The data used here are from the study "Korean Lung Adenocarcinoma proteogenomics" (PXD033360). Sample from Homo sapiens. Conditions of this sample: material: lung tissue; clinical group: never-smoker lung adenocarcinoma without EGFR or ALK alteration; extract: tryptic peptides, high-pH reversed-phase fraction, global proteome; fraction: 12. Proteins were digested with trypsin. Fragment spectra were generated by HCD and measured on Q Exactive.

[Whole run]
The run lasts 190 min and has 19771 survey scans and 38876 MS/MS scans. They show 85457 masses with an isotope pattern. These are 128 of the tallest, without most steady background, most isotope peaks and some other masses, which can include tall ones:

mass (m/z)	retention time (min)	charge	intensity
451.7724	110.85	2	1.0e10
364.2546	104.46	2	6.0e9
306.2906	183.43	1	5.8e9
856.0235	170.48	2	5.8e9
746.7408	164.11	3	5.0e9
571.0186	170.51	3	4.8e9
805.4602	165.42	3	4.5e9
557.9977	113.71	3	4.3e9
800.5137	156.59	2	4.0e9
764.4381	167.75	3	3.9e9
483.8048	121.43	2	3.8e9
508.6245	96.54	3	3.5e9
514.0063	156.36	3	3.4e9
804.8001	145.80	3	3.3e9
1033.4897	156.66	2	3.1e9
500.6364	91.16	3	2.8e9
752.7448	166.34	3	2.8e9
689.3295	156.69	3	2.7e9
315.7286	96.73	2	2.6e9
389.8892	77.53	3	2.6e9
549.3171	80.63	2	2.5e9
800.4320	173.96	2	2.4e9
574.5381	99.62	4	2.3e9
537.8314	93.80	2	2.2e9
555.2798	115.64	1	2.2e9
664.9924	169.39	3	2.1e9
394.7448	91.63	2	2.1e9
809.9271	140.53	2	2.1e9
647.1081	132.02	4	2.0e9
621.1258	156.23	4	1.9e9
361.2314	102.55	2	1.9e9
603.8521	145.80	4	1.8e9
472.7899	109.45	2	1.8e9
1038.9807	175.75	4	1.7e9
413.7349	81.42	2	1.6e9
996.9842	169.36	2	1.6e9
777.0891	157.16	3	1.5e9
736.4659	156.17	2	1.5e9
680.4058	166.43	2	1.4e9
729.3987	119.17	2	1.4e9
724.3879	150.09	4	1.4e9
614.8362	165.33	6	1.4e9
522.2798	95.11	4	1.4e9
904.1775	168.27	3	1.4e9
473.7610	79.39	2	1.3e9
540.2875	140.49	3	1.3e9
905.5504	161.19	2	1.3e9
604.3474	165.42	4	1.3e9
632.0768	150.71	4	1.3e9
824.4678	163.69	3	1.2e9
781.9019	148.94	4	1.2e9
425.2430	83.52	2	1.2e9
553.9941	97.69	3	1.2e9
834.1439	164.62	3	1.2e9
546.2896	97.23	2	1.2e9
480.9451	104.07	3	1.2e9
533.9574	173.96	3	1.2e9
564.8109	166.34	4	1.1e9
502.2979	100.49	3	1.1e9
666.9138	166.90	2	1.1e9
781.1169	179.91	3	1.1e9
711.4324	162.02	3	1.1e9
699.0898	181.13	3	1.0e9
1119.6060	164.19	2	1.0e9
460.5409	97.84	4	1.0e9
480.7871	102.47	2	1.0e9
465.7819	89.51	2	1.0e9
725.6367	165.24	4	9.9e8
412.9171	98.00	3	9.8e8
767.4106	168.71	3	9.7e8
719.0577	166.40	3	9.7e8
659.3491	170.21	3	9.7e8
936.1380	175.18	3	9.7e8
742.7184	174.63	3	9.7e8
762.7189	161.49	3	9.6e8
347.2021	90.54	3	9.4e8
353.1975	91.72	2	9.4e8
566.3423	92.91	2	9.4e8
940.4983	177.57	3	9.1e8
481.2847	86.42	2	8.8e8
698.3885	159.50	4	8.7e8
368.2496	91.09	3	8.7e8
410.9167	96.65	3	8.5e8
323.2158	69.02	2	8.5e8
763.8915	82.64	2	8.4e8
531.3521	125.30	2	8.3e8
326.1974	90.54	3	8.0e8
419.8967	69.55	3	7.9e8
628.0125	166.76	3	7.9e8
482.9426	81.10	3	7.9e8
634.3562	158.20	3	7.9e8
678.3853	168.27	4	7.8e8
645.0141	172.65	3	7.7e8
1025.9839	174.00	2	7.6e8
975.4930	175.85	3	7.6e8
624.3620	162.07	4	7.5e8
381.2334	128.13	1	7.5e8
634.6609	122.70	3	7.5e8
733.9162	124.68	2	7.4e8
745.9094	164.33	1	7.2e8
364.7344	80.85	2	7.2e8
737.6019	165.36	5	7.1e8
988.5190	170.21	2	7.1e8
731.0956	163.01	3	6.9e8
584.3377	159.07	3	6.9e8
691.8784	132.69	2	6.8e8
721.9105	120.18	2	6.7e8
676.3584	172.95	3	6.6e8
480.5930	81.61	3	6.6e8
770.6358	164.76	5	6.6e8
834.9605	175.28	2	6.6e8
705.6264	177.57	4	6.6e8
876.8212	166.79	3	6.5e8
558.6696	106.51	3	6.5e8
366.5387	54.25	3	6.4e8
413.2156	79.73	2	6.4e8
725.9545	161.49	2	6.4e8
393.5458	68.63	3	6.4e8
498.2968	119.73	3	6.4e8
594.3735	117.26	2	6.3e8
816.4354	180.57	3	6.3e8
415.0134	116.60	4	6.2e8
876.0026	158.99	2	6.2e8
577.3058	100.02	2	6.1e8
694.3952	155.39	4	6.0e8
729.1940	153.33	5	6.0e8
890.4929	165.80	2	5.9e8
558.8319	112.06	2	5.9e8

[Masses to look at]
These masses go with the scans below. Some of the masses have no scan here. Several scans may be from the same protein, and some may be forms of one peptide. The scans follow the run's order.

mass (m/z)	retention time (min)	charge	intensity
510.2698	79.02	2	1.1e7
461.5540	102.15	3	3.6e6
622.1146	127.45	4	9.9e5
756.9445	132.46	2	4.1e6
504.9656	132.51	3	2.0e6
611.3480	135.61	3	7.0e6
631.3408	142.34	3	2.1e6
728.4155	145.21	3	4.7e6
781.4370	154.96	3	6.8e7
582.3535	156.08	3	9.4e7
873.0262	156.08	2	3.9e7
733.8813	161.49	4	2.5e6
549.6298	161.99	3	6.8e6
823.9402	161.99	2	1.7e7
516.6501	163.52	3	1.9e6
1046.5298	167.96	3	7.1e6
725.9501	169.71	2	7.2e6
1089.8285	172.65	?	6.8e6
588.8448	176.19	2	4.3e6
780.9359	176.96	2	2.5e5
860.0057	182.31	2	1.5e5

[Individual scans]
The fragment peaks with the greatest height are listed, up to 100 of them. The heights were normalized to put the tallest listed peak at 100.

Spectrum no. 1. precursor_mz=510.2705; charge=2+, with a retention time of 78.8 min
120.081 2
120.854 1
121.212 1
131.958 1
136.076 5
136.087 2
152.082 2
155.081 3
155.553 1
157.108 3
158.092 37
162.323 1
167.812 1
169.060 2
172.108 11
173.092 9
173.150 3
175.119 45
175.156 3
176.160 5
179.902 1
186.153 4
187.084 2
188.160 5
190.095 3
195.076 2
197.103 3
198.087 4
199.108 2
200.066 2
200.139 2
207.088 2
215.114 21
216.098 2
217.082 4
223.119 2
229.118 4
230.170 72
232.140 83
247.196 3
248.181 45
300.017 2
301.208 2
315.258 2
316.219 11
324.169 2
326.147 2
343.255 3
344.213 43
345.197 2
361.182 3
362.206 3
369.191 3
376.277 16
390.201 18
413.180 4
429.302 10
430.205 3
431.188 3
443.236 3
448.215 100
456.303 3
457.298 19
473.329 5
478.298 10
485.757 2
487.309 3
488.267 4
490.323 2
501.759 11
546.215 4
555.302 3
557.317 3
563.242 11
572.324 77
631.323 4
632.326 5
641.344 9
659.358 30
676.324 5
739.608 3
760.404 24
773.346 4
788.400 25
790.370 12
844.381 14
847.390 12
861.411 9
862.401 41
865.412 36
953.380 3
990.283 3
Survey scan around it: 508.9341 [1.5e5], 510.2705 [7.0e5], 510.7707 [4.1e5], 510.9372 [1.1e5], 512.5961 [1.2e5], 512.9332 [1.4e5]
Annotated peaks: 157.11 = y1-H2O, 158.09 = y1-NH3, 175.12 = y1, 215.11 = y2-NH3, 216.10 = y4-NH3++, 217.08 = internal-SE, 229.12 = internal-ID, 230.17 = whole tag, 232.14 = y2, 316.22 = a1, 344.21 = b1, 361.18 = y3, 429.30 = a2, 430.21 = y4-H2O, 431.19 = y4-NH3, 448.22 = y4, 457.30 = b2, 501.76 = p-NH3++, 546.22 = y5-NH3, 555.30 = b3-NH3, 563.24 = y5, 572.32 = b3, 641.34 = b4-H2O, 659.36 = b4, 676.32 = y6, 760.40 = a5, 788.40 = b5
Best match: (+229.16)-NIDSEGR (99%)

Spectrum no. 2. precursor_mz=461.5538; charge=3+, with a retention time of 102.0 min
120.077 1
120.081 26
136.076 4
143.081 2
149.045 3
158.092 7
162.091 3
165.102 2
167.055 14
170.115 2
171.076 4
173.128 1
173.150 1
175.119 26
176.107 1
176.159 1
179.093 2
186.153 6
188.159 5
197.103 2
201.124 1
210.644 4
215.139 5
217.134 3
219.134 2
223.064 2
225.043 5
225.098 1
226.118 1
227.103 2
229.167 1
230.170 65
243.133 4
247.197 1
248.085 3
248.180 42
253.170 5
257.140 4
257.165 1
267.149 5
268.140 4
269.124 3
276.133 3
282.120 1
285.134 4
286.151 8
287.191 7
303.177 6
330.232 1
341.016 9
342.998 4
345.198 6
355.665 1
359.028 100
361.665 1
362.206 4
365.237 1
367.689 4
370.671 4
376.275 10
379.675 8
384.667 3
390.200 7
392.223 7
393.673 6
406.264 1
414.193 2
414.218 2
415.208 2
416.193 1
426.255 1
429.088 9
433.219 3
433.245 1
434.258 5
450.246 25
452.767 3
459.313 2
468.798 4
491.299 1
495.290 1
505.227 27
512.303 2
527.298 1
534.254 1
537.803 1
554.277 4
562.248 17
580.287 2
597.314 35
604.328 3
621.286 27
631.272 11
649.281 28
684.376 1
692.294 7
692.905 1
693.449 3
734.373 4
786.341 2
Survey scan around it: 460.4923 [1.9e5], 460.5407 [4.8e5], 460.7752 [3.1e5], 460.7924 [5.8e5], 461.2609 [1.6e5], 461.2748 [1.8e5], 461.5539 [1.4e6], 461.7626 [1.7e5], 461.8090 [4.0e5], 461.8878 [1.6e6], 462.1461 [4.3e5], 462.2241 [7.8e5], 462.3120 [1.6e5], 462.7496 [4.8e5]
Annotated peaks: 120.08 = imm(F), 158.09 = y1-NH3, 175.12 = y1, 230.17 = whole tag, 282.12 = internal-GSH, 286.15 = y2-NH3, 303.18 = y2, 362.21 = a1, 367.69 = y5++, 384.67 = b5-H2O++, 390.20 = b1, 393.67 = b5++, 433.22 = y3-NH3, 450.25 = y3, 505.23 = b2, 534.25 = a3, 562.25 = b3, 580.29 = y4-NH3, 597.31 = y4, 621.29 = a4, 631.27 = b4-H2O, 649.28 = b4, 734.37 = y5, 786.34 = b5
Best match: (+229.16)-C(+57.02)DGSHFFQR (99%)

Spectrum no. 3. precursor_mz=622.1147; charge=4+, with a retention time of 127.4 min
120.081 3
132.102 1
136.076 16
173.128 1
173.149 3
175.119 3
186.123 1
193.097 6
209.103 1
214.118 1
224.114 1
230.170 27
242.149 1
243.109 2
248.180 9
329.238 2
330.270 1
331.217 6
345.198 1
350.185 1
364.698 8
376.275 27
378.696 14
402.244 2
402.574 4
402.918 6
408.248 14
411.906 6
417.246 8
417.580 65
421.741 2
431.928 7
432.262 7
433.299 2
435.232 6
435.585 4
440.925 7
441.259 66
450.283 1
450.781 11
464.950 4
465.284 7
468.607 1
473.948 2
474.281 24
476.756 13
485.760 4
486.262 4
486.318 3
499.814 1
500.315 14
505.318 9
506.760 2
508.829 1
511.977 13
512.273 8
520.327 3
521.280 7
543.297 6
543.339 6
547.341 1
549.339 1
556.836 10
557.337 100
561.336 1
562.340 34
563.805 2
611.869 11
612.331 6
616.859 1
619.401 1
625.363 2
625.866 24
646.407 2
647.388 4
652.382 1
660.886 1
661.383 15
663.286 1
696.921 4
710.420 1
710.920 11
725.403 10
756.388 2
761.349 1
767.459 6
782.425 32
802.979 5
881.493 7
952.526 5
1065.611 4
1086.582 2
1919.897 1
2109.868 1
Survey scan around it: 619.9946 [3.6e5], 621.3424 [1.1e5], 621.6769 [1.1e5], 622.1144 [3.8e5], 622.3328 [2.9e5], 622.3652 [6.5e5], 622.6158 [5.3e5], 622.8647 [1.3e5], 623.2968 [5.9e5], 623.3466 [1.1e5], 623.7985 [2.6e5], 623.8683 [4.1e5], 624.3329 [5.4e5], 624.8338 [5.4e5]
Annotated peaks: 136.08 = imm(Y), 186.12 = internal-VN-CO, 209.10 = internal-HA, 214.12 = internal-VN, 230.17 = whole tag, 331.22 = b1, 376.28 = y1, 417.58 = b7+++, 450.78 = b4++, 474.28 = b9+++, 500.32 = b5++, 505.32 = y2, 511.98 = b10+++, 543.30 = b3, 557.34 = b6++, 562.34 = y3, 616.86 = b7-H2O++, 625.87 = b7++, 652.38 = b8-H2O++, 661.38 = b8++, 710.92 = b9++, 725.40 = y4, 767.46 = b10++, 782.43 = y5, 802.98 = b11++, 881.49 = y6, 952.53 = y7, 1065.61 = y8
Best match: (+229.16)-TPDK(+229.16)VNHAVLAVGYGEK(+229.16) (99%)

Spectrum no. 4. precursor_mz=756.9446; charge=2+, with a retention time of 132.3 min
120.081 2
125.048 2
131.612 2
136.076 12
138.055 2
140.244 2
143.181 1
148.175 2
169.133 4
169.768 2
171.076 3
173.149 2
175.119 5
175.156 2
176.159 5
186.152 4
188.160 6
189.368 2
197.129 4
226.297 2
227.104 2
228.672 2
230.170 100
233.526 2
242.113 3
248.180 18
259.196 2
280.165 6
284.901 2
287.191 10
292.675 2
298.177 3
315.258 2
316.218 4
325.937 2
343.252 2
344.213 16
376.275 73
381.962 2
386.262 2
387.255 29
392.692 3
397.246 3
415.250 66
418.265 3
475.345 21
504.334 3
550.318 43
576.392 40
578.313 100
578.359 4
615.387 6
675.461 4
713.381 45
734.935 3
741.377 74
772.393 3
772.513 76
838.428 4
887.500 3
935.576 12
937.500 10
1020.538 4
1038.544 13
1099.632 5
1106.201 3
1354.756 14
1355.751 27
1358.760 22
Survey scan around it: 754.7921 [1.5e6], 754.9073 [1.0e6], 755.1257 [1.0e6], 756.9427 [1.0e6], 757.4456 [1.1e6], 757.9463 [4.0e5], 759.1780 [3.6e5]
Annotated peaks: 136.08 = imm(Y), 169.13 = internal-PV-CO, 197.13 = internal-PV, 230.17 = whole tag, 259.20 = a1, 280.17 = internal-PVT-H2O, 287.19 = b1, 298.18 = internal-PVT, 316.22 = a2, 344.21 = b2, 376.28 = y1, 387.26 = a3, 397.25 = internal-PVTV, 415.25 = b3, 475.35 = y2, 550.32 = a4, 576.39 = y3, 578.31 = b4, 675.46 = y4, 713.38 = a5, 741.38 = b5, 772.51 = y5, 838.43 = b6, 935.58 = y6, 937.50 = b7, 1020.54 = b8-H2O, 1038.54 = b8
Best match: (+229.16)-GGAYYPVTVK(+229.16) (99%)

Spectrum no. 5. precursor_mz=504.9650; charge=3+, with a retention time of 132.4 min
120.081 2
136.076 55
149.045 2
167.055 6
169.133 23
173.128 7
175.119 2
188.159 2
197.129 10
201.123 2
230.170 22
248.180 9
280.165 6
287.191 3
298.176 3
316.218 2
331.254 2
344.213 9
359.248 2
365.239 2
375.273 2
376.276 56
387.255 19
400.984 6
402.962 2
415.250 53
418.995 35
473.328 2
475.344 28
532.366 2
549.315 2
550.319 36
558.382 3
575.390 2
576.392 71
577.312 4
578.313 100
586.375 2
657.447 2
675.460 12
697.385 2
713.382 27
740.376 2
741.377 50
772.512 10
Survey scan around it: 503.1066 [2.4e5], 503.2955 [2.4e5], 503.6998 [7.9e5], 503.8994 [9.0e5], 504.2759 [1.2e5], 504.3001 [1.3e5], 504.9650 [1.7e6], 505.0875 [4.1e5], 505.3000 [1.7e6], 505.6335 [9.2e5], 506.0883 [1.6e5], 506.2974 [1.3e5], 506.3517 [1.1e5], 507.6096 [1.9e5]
The same neutral mass as scan 4, in a different charge state and at about the same time. The peaks in common include scan 4's b3, b4, b5, y1, y2, y3, y4 and y5.
Annotated peaks: 136.08 = imm(Y), 169.13 = internal-PV-CO, 173.13 = internal-VT-CO, 197.13 = internal-PV, 201.12 = internal-VT, 230.17 = whole tag, 280.17 = internal-PVT-H2O, 287.19 = b1, 298.18 = internal-PVT, 316.22 = a2, 344.21 = b2, 359.25 = y1-NH3, 376.28 = y1, 387.26 = a3, 415.25 = b3, 475.34 = y2, 550.32 = a4, 558.38 = y3-H2O, 576.39 = y3, 578.31 = b4, 657.45 = y4-H2O, 675.46 = y4, 713.38 = a5, 741.38 = b5, 772.51 = y5
Best match: (+229.16)-GGAYYPVTVK(+229.16) (99%)

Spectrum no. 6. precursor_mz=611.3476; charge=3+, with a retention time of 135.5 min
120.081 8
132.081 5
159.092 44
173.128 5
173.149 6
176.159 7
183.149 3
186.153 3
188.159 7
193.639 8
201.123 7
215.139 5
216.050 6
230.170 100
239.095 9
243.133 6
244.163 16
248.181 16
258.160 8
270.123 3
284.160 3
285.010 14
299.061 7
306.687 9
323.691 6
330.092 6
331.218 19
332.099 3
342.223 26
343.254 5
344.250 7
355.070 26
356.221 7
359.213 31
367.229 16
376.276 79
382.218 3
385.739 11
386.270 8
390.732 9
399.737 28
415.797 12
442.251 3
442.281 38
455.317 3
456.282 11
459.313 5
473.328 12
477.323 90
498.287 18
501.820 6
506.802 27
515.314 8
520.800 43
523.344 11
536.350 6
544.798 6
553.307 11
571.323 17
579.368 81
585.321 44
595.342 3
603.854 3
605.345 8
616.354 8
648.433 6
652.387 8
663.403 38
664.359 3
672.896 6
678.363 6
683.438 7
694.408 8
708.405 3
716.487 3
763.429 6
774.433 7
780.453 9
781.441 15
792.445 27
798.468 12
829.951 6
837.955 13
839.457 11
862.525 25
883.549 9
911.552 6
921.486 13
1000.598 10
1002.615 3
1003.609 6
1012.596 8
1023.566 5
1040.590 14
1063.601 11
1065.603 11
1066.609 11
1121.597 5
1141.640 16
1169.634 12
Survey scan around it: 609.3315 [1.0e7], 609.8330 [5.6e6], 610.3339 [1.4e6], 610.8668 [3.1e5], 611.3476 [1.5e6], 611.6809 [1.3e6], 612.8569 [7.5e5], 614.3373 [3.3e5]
Annotated peaks: 159.09 = imm(W), 173.13 = internal-SL-CO, 193.64 = b1++, 201.12 = internal-SL, 215.14 = internal-LE-CO, 230.17 = whole tag, 243.13 = internal-LE, 258.16 = b2++, 284.16 = internal-PVS, 306.69 = b3++, 323.69 = y3-NH3++, 356.22 = b4++, 376.28 = y1, 386.27 = b1, 390.73 = b5-H2O++, 399.74 = b5++, 456.28 = b6++, 459.31 = y2-H2O, 477.32 = y2, 498.29 = b2-NH3, 515.31 = b2, 520.80 = b7++, 585.32 = b8++, 595.34 = b3-NH3, 605.35 = p-H2O+++, 663.40 = y3, 678.36 = b9++, 694.41 = b4-NH3, 774.43 = y4-H2O, 780.45 = b5-H2O, 781.44 = b5-NH3, 792.45 = y4, 798.47 = b5, 911.55 = b6, 921.49 = y5, 1012.60 = a7, 1023.57 = b7-NH3, 1040.59 = b7, 1121.60 = y7, 1141.64 = a8, 1169.63 = b8
Best match: (+229.16)-REPVSLEEWTK(+229.16) (99%)

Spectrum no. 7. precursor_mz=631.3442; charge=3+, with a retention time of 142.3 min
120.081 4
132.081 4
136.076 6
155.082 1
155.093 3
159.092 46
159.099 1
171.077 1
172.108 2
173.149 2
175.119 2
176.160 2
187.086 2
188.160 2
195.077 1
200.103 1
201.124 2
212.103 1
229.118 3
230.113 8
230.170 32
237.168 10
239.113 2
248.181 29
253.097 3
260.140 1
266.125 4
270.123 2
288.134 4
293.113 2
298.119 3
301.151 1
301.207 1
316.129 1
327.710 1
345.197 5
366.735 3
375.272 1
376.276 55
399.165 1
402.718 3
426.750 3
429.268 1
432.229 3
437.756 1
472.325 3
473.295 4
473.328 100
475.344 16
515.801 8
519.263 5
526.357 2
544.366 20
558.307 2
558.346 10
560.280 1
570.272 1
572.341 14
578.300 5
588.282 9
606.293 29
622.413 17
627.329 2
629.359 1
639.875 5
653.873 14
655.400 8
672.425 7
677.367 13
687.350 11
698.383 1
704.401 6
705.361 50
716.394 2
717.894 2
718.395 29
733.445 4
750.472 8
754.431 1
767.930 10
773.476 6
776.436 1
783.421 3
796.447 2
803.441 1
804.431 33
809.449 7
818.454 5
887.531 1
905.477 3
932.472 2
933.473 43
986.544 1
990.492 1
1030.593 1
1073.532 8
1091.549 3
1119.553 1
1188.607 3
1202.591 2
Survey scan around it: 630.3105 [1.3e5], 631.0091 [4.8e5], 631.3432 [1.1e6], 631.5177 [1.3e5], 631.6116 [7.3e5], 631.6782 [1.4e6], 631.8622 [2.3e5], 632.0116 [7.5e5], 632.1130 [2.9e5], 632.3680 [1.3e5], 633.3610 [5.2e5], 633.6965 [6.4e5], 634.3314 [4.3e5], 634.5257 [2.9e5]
Annotated peaks: 159.09 = imm(W), 172.11 = internal-QA-CO, 200.10 = internal-QA, 201.12 = internal-VE-CO, 212.10 = internal-TQ-H2O, 229.12 = internal-VE, 230.11 = internal-TQ, 230.17 = whole tag, 237.17 = y2++, 260.14 = internal-WT-CO, 270.12 = internal-WT-H2O, 288.13 = internal-WT, 298.12 = internal-EW-H2O, 301.15 = internal-TQA, 316.13 = internal-EW, 345.20 = b1, 376.28 = y1, 432.23 = b2, 473.33 = y2, 519.26 = b3, 526.36 = y3-H2O, 544.37 = y3, 578.30 = a4, 588.28 = b4-H2O, 606.29 = b4, 655.40 = y4-NH3, 672.43 = y4, 677.37 = a5, 687.35 = b5-H2O, 705.36 = b5, 773.48 = y5, 776.44 = a6, 804.43 = b6, 905.48 = a7, 933.47 = b7, 1119.55 = b8, 1202.59 = b9-H2O
Best match: (+229.16)-DSSSVVEWTQAPK(+229.16) (99%)

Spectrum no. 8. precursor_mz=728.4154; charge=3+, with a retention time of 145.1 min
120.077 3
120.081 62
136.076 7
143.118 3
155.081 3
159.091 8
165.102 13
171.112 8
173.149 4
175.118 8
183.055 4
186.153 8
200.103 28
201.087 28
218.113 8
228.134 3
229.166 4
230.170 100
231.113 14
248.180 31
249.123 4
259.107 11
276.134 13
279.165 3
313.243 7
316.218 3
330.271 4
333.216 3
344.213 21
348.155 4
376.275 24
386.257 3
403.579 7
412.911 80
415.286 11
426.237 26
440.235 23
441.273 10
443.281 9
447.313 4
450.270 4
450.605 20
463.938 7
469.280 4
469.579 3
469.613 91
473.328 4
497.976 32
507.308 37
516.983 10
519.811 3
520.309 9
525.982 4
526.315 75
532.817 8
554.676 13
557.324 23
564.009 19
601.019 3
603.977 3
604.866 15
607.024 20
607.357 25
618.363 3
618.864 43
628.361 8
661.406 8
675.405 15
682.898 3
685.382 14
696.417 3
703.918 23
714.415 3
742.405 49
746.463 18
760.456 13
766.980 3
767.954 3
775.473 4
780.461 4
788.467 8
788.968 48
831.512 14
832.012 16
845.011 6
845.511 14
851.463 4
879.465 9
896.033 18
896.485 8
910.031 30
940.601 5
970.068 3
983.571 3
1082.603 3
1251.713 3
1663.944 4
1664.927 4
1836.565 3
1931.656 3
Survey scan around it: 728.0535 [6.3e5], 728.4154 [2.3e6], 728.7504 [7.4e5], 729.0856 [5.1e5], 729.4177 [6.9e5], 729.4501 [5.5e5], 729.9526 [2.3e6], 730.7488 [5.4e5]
Annotated peaks: 120.08 = imm(F), 200.10 = y2-H2O, 201.09 = y2-NH3, 218.11 = y2, 228.13 = internal-GLG, 230.17 = whole tag, 316.22 = a1, 344.21 = b1, 348.16 = y3-NH3, 415.29 = a2, 440.24 = b7++, 443.28 = b2, 557.32 = b3, 618.86 = b8++, 628.36 = b4, 675.41 = b9++, 685.38 = b5, 703.92 = b10++, 742.41 = b6, 760.46 = b11++, 780.46 = b12-NH3++, 788.97 = b12++, 845.51 = b13++, 851.46 = a7, 879.47 = b7, 910.03 = b14++, 983.57 = b15++
Best match: (+229.16)-NVNAGGHK(+229.16)LGLGLEFQA (99%)

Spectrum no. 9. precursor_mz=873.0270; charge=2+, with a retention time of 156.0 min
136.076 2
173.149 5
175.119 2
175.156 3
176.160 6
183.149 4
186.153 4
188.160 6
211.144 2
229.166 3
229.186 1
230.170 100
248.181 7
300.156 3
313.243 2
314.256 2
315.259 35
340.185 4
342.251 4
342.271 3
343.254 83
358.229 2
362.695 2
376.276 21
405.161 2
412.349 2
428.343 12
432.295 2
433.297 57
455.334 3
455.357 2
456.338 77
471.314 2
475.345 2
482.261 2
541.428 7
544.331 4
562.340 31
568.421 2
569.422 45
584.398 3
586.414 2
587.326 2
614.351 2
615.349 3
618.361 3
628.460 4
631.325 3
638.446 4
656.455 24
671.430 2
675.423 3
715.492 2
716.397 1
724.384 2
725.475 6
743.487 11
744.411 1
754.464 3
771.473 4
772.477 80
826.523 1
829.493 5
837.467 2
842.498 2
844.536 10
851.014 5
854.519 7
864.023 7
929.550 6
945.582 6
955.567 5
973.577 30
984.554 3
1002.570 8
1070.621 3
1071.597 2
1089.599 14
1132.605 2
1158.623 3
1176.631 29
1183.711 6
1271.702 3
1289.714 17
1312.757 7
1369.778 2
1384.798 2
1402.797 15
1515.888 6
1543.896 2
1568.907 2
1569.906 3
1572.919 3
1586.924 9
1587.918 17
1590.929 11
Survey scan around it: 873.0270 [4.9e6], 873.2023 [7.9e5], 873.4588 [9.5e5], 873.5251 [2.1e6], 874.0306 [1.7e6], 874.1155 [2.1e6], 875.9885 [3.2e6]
Annotated peaks: 183.15 = internal-PI-CO, 211.14 = internal-PI, 230.17 = whole tag, 300.16 = internal-IEG, 315.26 = a1, 340.19 = internal-PIE, 343.25 = b1, 376.28 = y1, 405.16 = internal-SSET, 428.34 = a2, 433.30 = y2, 456.34 = b2, 541.43 = a3, 544.33 = y3-H2O, 562.34 = y3, 569.42 = b3, 628.46 = a4, 638.45 = b4-H2O, 656.46 = b4, 675.42 = y4, 715.49 = a5, 725.48 = b5-H2O, 743.49 = b5, 754.46 = y5-H2O, 772.48 = y5, 854.52 = b6-H2O, 864.02 = p-H2O++, 945.58 = a7, 955.57 = b7-H2O, 973.58 = b7, 984.55 = y7-H2O, 1002.57 = y7, 1070.62 = b8, 1071.60 = y8-H2O, 1089.60 = y8, 1158.62 = y9-H2O, 1176.63 = y9, 1183.71 = b9, 1271.70 = y10-H2O, 1289.71 = y10, 1312.76 = b10, 1369.78 = b11, 1384.80 = y11-H2O, 1402.80 = y11
Best match: (+229.16)-LLLSSETPIEGK(+229.16) (98%)

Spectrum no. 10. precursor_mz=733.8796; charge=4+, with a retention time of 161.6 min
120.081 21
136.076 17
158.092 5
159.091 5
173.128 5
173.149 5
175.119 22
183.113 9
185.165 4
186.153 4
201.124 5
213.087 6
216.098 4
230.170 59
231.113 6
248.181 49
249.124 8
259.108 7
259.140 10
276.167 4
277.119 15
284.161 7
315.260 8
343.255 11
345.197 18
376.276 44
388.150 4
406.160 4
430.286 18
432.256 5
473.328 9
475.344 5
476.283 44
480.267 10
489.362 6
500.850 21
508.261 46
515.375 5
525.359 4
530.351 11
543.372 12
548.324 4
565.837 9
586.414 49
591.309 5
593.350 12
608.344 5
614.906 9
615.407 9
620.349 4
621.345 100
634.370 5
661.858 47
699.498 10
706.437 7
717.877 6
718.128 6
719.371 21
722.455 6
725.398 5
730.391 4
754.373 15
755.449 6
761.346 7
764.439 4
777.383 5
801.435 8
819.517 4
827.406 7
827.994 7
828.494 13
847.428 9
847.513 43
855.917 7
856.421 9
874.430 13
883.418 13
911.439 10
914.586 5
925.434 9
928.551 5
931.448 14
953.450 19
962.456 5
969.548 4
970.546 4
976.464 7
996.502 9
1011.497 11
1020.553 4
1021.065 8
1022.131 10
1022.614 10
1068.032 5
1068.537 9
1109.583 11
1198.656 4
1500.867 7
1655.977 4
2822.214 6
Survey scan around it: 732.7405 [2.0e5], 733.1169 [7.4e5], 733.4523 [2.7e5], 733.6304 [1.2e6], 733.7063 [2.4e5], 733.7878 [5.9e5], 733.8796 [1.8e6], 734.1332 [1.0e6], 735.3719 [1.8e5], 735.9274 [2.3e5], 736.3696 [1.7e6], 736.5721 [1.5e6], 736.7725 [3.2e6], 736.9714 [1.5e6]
Annotated peaks: 136.08 = imm(Y), 158.09 = y1-NH3, 175.12 = y1, 230.17 = whole tag, 259.14 = y2-NH3, 276.17 = y2, 345.20 = b1, 476.28 = y4, 480.27 = a2, 508.26 = b2, 591.31 = y5, 593.35 = a3, 621.35 = b3, 661.86 = y11++, 717.88 = p-CH4SO++++, 718.13 = p-CH4SO++++ isotope, 719.37 = y12++, 754.37 = y6, 819.52 = a5, 827.41 = y14++, 847.51 = b5, 855.92 = y15++, 856.42 = y15++ isotope, 883.42 = y7, 911.44 = y16-H2O++, 996.50 = y8, 1109.58 = y9
Best match: (+229.16)-DYLLLVM(+15.99)EGTDDGRLLEYDTVTR (90%)
Likely co-fragmented peptide: (+229.16)-ISIPDVDLDLK(+229.16)GPK(+229.16), charge 3, m/z 733.12; its peaks: 376.28 = y1, 430.29 = b2, 473.33 = y2, 530.35 = y3, 543.37 = b3, 755.45 = b5, 969.55 = b7

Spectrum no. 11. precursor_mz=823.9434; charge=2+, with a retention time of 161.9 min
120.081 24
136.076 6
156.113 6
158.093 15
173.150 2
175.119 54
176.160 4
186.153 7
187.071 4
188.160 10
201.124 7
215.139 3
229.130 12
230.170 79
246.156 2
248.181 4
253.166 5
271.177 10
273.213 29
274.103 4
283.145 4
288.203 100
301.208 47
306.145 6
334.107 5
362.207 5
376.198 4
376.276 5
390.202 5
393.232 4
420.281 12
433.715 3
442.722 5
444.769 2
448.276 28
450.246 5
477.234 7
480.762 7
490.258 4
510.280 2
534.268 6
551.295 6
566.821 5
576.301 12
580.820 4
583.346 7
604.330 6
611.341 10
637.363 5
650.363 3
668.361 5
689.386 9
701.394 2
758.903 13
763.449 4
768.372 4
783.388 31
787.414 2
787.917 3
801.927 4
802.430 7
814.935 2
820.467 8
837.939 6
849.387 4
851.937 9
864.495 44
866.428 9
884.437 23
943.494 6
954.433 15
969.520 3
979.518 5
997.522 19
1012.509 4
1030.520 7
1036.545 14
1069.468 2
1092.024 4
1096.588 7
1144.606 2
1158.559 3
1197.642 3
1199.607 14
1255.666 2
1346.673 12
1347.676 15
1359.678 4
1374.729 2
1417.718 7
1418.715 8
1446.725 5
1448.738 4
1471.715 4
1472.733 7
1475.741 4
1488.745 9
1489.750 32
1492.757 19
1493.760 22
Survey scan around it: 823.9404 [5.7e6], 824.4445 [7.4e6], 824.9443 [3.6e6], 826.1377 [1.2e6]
Annotated peaks: 120.08 = imm(F), 136.08 = imm(Y), 158.09 = y1-NH3, 175.12 = y1, 201.12 = internal-VT, 215.14 = internal-TL, 229.13 = y2-NH3, 230.17 = whole tag, 246.16 = y2, 273.21 = a1, 274.10 = internal-GDT, 301.21 = b1, 306.15 = internal-TGF, 376.20 = y3-NH3, 420.28 = a2, 448.28 = b2, 450.25 = y4, 534.27 = y5-NH3, 551.30 = y5, 583.35 = a3, 611.34 = b3, 650.36 = y6, 668.36 = b4, 763.45 = y7, 783.39 = b5, 814.94 = p-H2O++, 864.50 = y8, 866.43 = b6-H2O, 884.44 = b6, 969.52 = a7, 979.52 = y9, 997.52 = b7, 1036.55 = y10, 1096.59 = b8, 1197.64 = b9, 1199.61 = y11, 1346.67 = y12, 1347.68 = y12 isotope
Best match: (+229.16)-AFYGDTLVTGFAR (99%)

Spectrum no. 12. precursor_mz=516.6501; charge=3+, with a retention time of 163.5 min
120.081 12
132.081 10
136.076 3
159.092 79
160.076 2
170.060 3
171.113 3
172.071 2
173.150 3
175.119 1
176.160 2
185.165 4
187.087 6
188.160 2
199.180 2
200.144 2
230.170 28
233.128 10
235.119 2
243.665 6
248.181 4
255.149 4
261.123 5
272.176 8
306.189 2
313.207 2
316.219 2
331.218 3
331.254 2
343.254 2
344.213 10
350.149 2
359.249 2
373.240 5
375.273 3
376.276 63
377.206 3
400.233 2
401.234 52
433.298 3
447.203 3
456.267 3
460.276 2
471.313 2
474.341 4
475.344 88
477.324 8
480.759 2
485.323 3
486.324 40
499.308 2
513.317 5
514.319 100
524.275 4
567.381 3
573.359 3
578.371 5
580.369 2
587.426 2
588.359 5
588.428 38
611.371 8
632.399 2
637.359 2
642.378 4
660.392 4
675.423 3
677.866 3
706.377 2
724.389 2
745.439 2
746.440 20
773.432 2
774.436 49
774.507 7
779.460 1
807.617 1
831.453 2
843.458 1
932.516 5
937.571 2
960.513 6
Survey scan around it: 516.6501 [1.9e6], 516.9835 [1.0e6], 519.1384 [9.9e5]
Annotated peaks: 136.08 = imm(Y), 159.09 = imm(W), 171.11 = internal-GI, 230.17 = whole tag, 233.13 = internal-PY-CO, 261.12 = internal-PY, 316.22 = a1, 344.21 = b1, 350.15 = internal-YW, 359.25 = y1-NH3, 373.24 = a2, 376.28 = y1, 401.23 = b2, 447.20 = internal-PYW, 475.34 = y2, 486.32 = a3, 514.32 = b3, 588.43 = y3, 611.37 = b4, 746.44 = a5, 774.44 = b5, 774.51 = y4, 932.52 = a6, 937.57 = y5, 960.51 = b6
Best match: (+229.16)-NGIPYWIVK(+229.16) (99%)

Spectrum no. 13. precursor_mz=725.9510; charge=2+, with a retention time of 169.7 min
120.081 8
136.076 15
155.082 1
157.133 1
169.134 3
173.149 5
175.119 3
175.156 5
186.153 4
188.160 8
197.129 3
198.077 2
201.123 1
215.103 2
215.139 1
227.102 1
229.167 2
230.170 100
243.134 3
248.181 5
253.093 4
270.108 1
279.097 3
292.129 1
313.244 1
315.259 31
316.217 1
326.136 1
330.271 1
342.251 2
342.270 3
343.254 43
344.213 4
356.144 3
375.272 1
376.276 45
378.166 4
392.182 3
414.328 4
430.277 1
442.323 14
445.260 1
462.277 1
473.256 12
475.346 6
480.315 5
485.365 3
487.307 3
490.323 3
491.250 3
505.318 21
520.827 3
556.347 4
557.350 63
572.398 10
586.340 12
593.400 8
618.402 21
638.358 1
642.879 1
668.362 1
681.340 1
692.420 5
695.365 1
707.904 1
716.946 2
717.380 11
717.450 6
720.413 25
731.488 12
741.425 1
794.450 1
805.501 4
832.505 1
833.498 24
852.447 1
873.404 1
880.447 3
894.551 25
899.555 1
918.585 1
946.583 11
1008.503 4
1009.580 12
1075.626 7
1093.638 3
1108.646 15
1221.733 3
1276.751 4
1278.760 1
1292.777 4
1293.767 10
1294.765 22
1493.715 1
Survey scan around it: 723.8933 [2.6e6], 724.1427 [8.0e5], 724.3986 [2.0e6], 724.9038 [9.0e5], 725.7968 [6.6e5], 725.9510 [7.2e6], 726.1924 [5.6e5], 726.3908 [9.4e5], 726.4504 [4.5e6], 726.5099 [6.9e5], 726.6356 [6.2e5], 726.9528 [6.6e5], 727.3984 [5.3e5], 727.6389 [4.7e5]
Annotated peaks: 136.08 = imm(Y), 215.10 = internal-VD, 215.14 = internal-LE-CO, 230.17 = whole tag, 243.13 = internal-LE, 279.10 = internal-DY, 315.26 = a1, 343.25 = b1, 376.28 = y1, 378.17 = internal-VDY, 392.18 = internal-DYL, 414.33 = a2, 442.32 = b2, 487.31 = y2-H2O, 491.25 = internal-VDYL, 505.32 = y2, 557.35 = b3, 618.40 = y3, 692.42 = a4, 716.95 = p-H2O++, 720.41 = b4, 731.49 = y4, 805.50 = a5, 833.50 = b5, 894.55 = y5, 918.59 = a6, 946.58 = b6, 1009.58 = y6, 1075.63 = b7, 1108.65 = y7
Best match: (+229.16)-IVDYLLEK(+229.16) (85%); else (+229.16)-LVDYILEK(+229.16) (10%)

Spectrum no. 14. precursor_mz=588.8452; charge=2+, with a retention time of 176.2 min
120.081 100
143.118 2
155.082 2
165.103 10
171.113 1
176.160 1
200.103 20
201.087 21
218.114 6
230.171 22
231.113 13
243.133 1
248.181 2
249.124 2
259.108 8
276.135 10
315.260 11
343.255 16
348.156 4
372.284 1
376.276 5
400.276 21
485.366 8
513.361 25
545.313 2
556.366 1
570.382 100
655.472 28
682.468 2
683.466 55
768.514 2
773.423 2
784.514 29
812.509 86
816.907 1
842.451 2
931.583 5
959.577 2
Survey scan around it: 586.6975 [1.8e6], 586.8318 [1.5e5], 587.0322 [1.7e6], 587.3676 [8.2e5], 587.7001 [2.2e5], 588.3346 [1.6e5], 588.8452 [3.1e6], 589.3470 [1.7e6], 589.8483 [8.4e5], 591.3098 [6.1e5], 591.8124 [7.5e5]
Annotated peaks: 120.08 = imm(F), 143.12 = internal-GL-CO, 171.11 = internal-GL, 200.10 = y2-H2O, 201.09 = y2-NH3, 218.11 = y2, 230.17 = whole tag, 243.13 = internal-LE, 276.14 = internal-FQ, 315.26 = a1, 343.26 = b1, 348.16 = y3-NH3, 372.28 = a2, 400.28 = b2, 485.37 = a3, 513.36 = b3, 570.38 = b4, 655.47 = a5, 683.47 = b5, 784.51 = a6, 812.51 = b6, 931.58 = a7, 959.58 = b7
Best match: (+229.16)-LGLGLEFQA (99%)

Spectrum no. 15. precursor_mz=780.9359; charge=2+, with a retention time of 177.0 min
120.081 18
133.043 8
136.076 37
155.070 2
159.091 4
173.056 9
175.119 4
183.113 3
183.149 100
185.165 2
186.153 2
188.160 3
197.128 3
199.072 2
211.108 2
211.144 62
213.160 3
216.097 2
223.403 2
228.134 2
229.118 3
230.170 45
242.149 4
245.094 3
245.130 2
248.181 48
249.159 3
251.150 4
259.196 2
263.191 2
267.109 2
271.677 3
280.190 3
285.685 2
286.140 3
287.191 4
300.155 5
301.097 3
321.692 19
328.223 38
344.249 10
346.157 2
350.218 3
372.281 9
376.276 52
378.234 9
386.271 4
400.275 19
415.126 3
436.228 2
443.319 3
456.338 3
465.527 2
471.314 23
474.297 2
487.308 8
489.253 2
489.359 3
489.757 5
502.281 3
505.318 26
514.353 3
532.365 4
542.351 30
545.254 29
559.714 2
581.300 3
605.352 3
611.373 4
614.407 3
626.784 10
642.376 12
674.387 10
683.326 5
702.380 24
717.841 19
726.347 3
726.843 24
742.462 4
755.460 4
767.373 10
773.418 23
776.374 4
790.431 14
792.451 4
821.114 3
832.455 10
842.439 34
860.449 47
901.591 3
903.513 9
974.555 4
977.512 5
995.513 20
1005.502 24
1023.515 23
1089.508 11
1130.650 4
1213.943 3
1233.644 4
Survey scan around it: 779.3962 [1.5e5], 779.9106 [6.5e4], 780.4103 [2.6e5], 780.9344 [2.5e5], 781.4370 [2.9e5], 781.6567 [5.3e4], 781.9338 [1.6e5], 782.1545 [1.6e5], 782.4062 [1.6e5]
Annotated peaks: 133.04 = imm(C(cam)), 136.08 = imm(Y), 213.16 = y2-H2O, 230.17 = whole tag, 259.20 = a1, 287.19 = b1, 328.22 = y3, 372.28 = a2, 400.28 = b2, 443.32 = a3, 471.31 = b3, 514.35 = a4, 542.35 = b4, 674.39 = a5, 702.38 = b5, 773.42 = b6, 832.46 = a7, 842.44 = b7-H2O, 860.45 = b7, 995.51 = a8, 1005.50 = b8-H2O, 1023.52 = b8, 1233.64 = b10
Best match: (+229.16)-GLAAC(+57.02)ASYPIPLV (99%)

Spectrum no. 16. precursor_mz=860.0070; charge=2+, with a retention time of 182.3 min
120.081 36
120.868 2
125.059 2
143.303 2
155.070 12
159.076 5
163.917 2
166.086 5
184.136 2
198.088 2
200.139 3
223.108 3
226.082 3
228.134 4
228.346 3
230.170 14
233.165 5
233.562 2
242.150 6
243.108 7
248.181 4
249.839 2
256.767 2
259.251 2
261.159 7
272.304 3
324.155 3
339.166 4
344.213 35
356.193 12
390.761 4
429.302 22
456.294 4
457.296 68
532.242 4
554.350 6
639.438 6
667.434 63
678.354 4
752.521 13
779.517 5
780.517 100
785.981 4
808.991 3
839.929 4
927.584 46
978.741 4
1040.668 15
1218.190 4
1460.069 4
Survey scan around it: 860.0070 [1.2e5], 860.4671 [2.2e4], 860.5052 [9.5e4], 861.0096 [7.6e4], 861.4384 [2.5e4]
Annotated peaks: 120.08 = imm(F), 159.08 = internal-TG, 166.09 = y1, 200.14 = internal-NI-CO, 223.11 = y2, 228.13 = internal-NI, 230.17 = whole tag, 233.17 = internal-LF-CO, 242.15 = internal-LQ, 243.11 = internal-QN, 261.16 = internal-LF, 324.16 = y3, 344.21 = b1, 356.19 = internal-LQN, 429.30 = a2, 457.30 = b2, 554.35 = b3, 639.44 = a4, 667.43 = b4, 752.52 = a5, 780.52 = b5, 927.58 = b6, 1040.67 = b7
Best match: (+229.16)-NIPLLFLQNITGF (99%)

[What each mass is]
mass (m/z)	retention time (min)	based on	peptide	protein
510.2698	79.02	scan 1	(+229.16)-NIDSEGR	TBC1D15
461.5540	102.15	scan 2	(+229.16)-C(+57.02)DGSHFFQR	CISD3
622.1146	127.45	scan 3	(+229.16)-TPDK(+229.16)VNHAVLAVGYGEK(+229.16)	CTSH
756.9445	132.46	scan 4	(+229.16)-GGAYYPVTVK(+229.16)	MCCC2
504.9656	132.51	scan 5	(+229.16)-GGAYYPVTVK(+229.16)	MCCC2
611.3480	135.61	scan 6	(+229.16)-REPVSLEEWTK(+229.16)	TBC1D15
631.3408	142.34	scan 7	(+229.16)-DSSSVVEWTQAPK(+229.16)	TBC1D15
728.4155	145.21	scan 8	(+229.16)-NVNAGGHK(+229.16)LGLGLEFQA	VDAC1
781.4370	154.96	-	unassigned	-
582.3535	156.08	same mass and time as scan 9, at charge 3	(+229.16)-LLLSSETPIEGK(+229.16)	APMAP
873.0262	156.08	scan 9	(+229.16)-LLLSSETPIEGK(+229.16)	APMAP
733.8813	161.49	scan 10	(+229.16)-DYLLLVM(+15.99)EGTDDGRLLEYDTVTR	APMAP
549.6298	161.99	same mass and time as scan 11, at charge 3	(+229.16)-AFYGDTLVTGFAR	MCCC2
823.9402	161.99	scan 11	(+229.16)-AFYGDTLVTGFAR	MCCC2
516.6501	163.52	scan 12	(+229.16)-NGIPYWIVK(+229.16)	CTSH
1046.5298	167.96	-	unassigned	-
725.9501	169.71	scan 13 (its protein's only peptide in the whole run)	(+229.16)-IVDYLLEK(+229.16)	MYO10 (or a close relative) (rests on one peptide)
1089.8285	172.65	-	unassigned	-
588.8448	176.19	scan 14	(+229.16)-LGLGLEFQA	VDAC1
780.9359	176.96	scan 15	(+229.16)-GLAAC(+57.02)ASYPIPLV	CTSH
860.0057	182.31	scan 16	(+229.16)-NIPLLFLQNITGF	MCCC2

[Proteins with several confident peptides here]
- Scans 1, 6 and 7: 3 peptides of TBC1 domain family member 15 (TBC1D15, Q8TC07). These scans cover residues 69-81 and 314-331 of its 691 residues.
- Scans 3, 12 and 15: 3 peptides of Pro-cathepsin H (CTSH, P09668). These scans cover residues 275-300 and 323-335 of its 335 residues.
- Scans 4, 5, 11 and 16: 3 peptides of Methylcrotonoyl-CoA carboxylase beta chain, mitochondrial (MCCC2, Q9HCC0). These scans cover residues 142-151, 349-361 and 395-407 of its 563 residues.
- Scans 8 and 14: 2 peptides of Non-selective voltage-gated ion channel VDAC1 (VDAC1, P21796). These scans cover residues 267-283 of its 283 residues.
- Scans 9 and 10: 2 peptides of Adipocyte plasma membrane-associated protein (APMAP, Q9HDC9). These scans cover residues 184-195 and 225-247 of its 416 residues.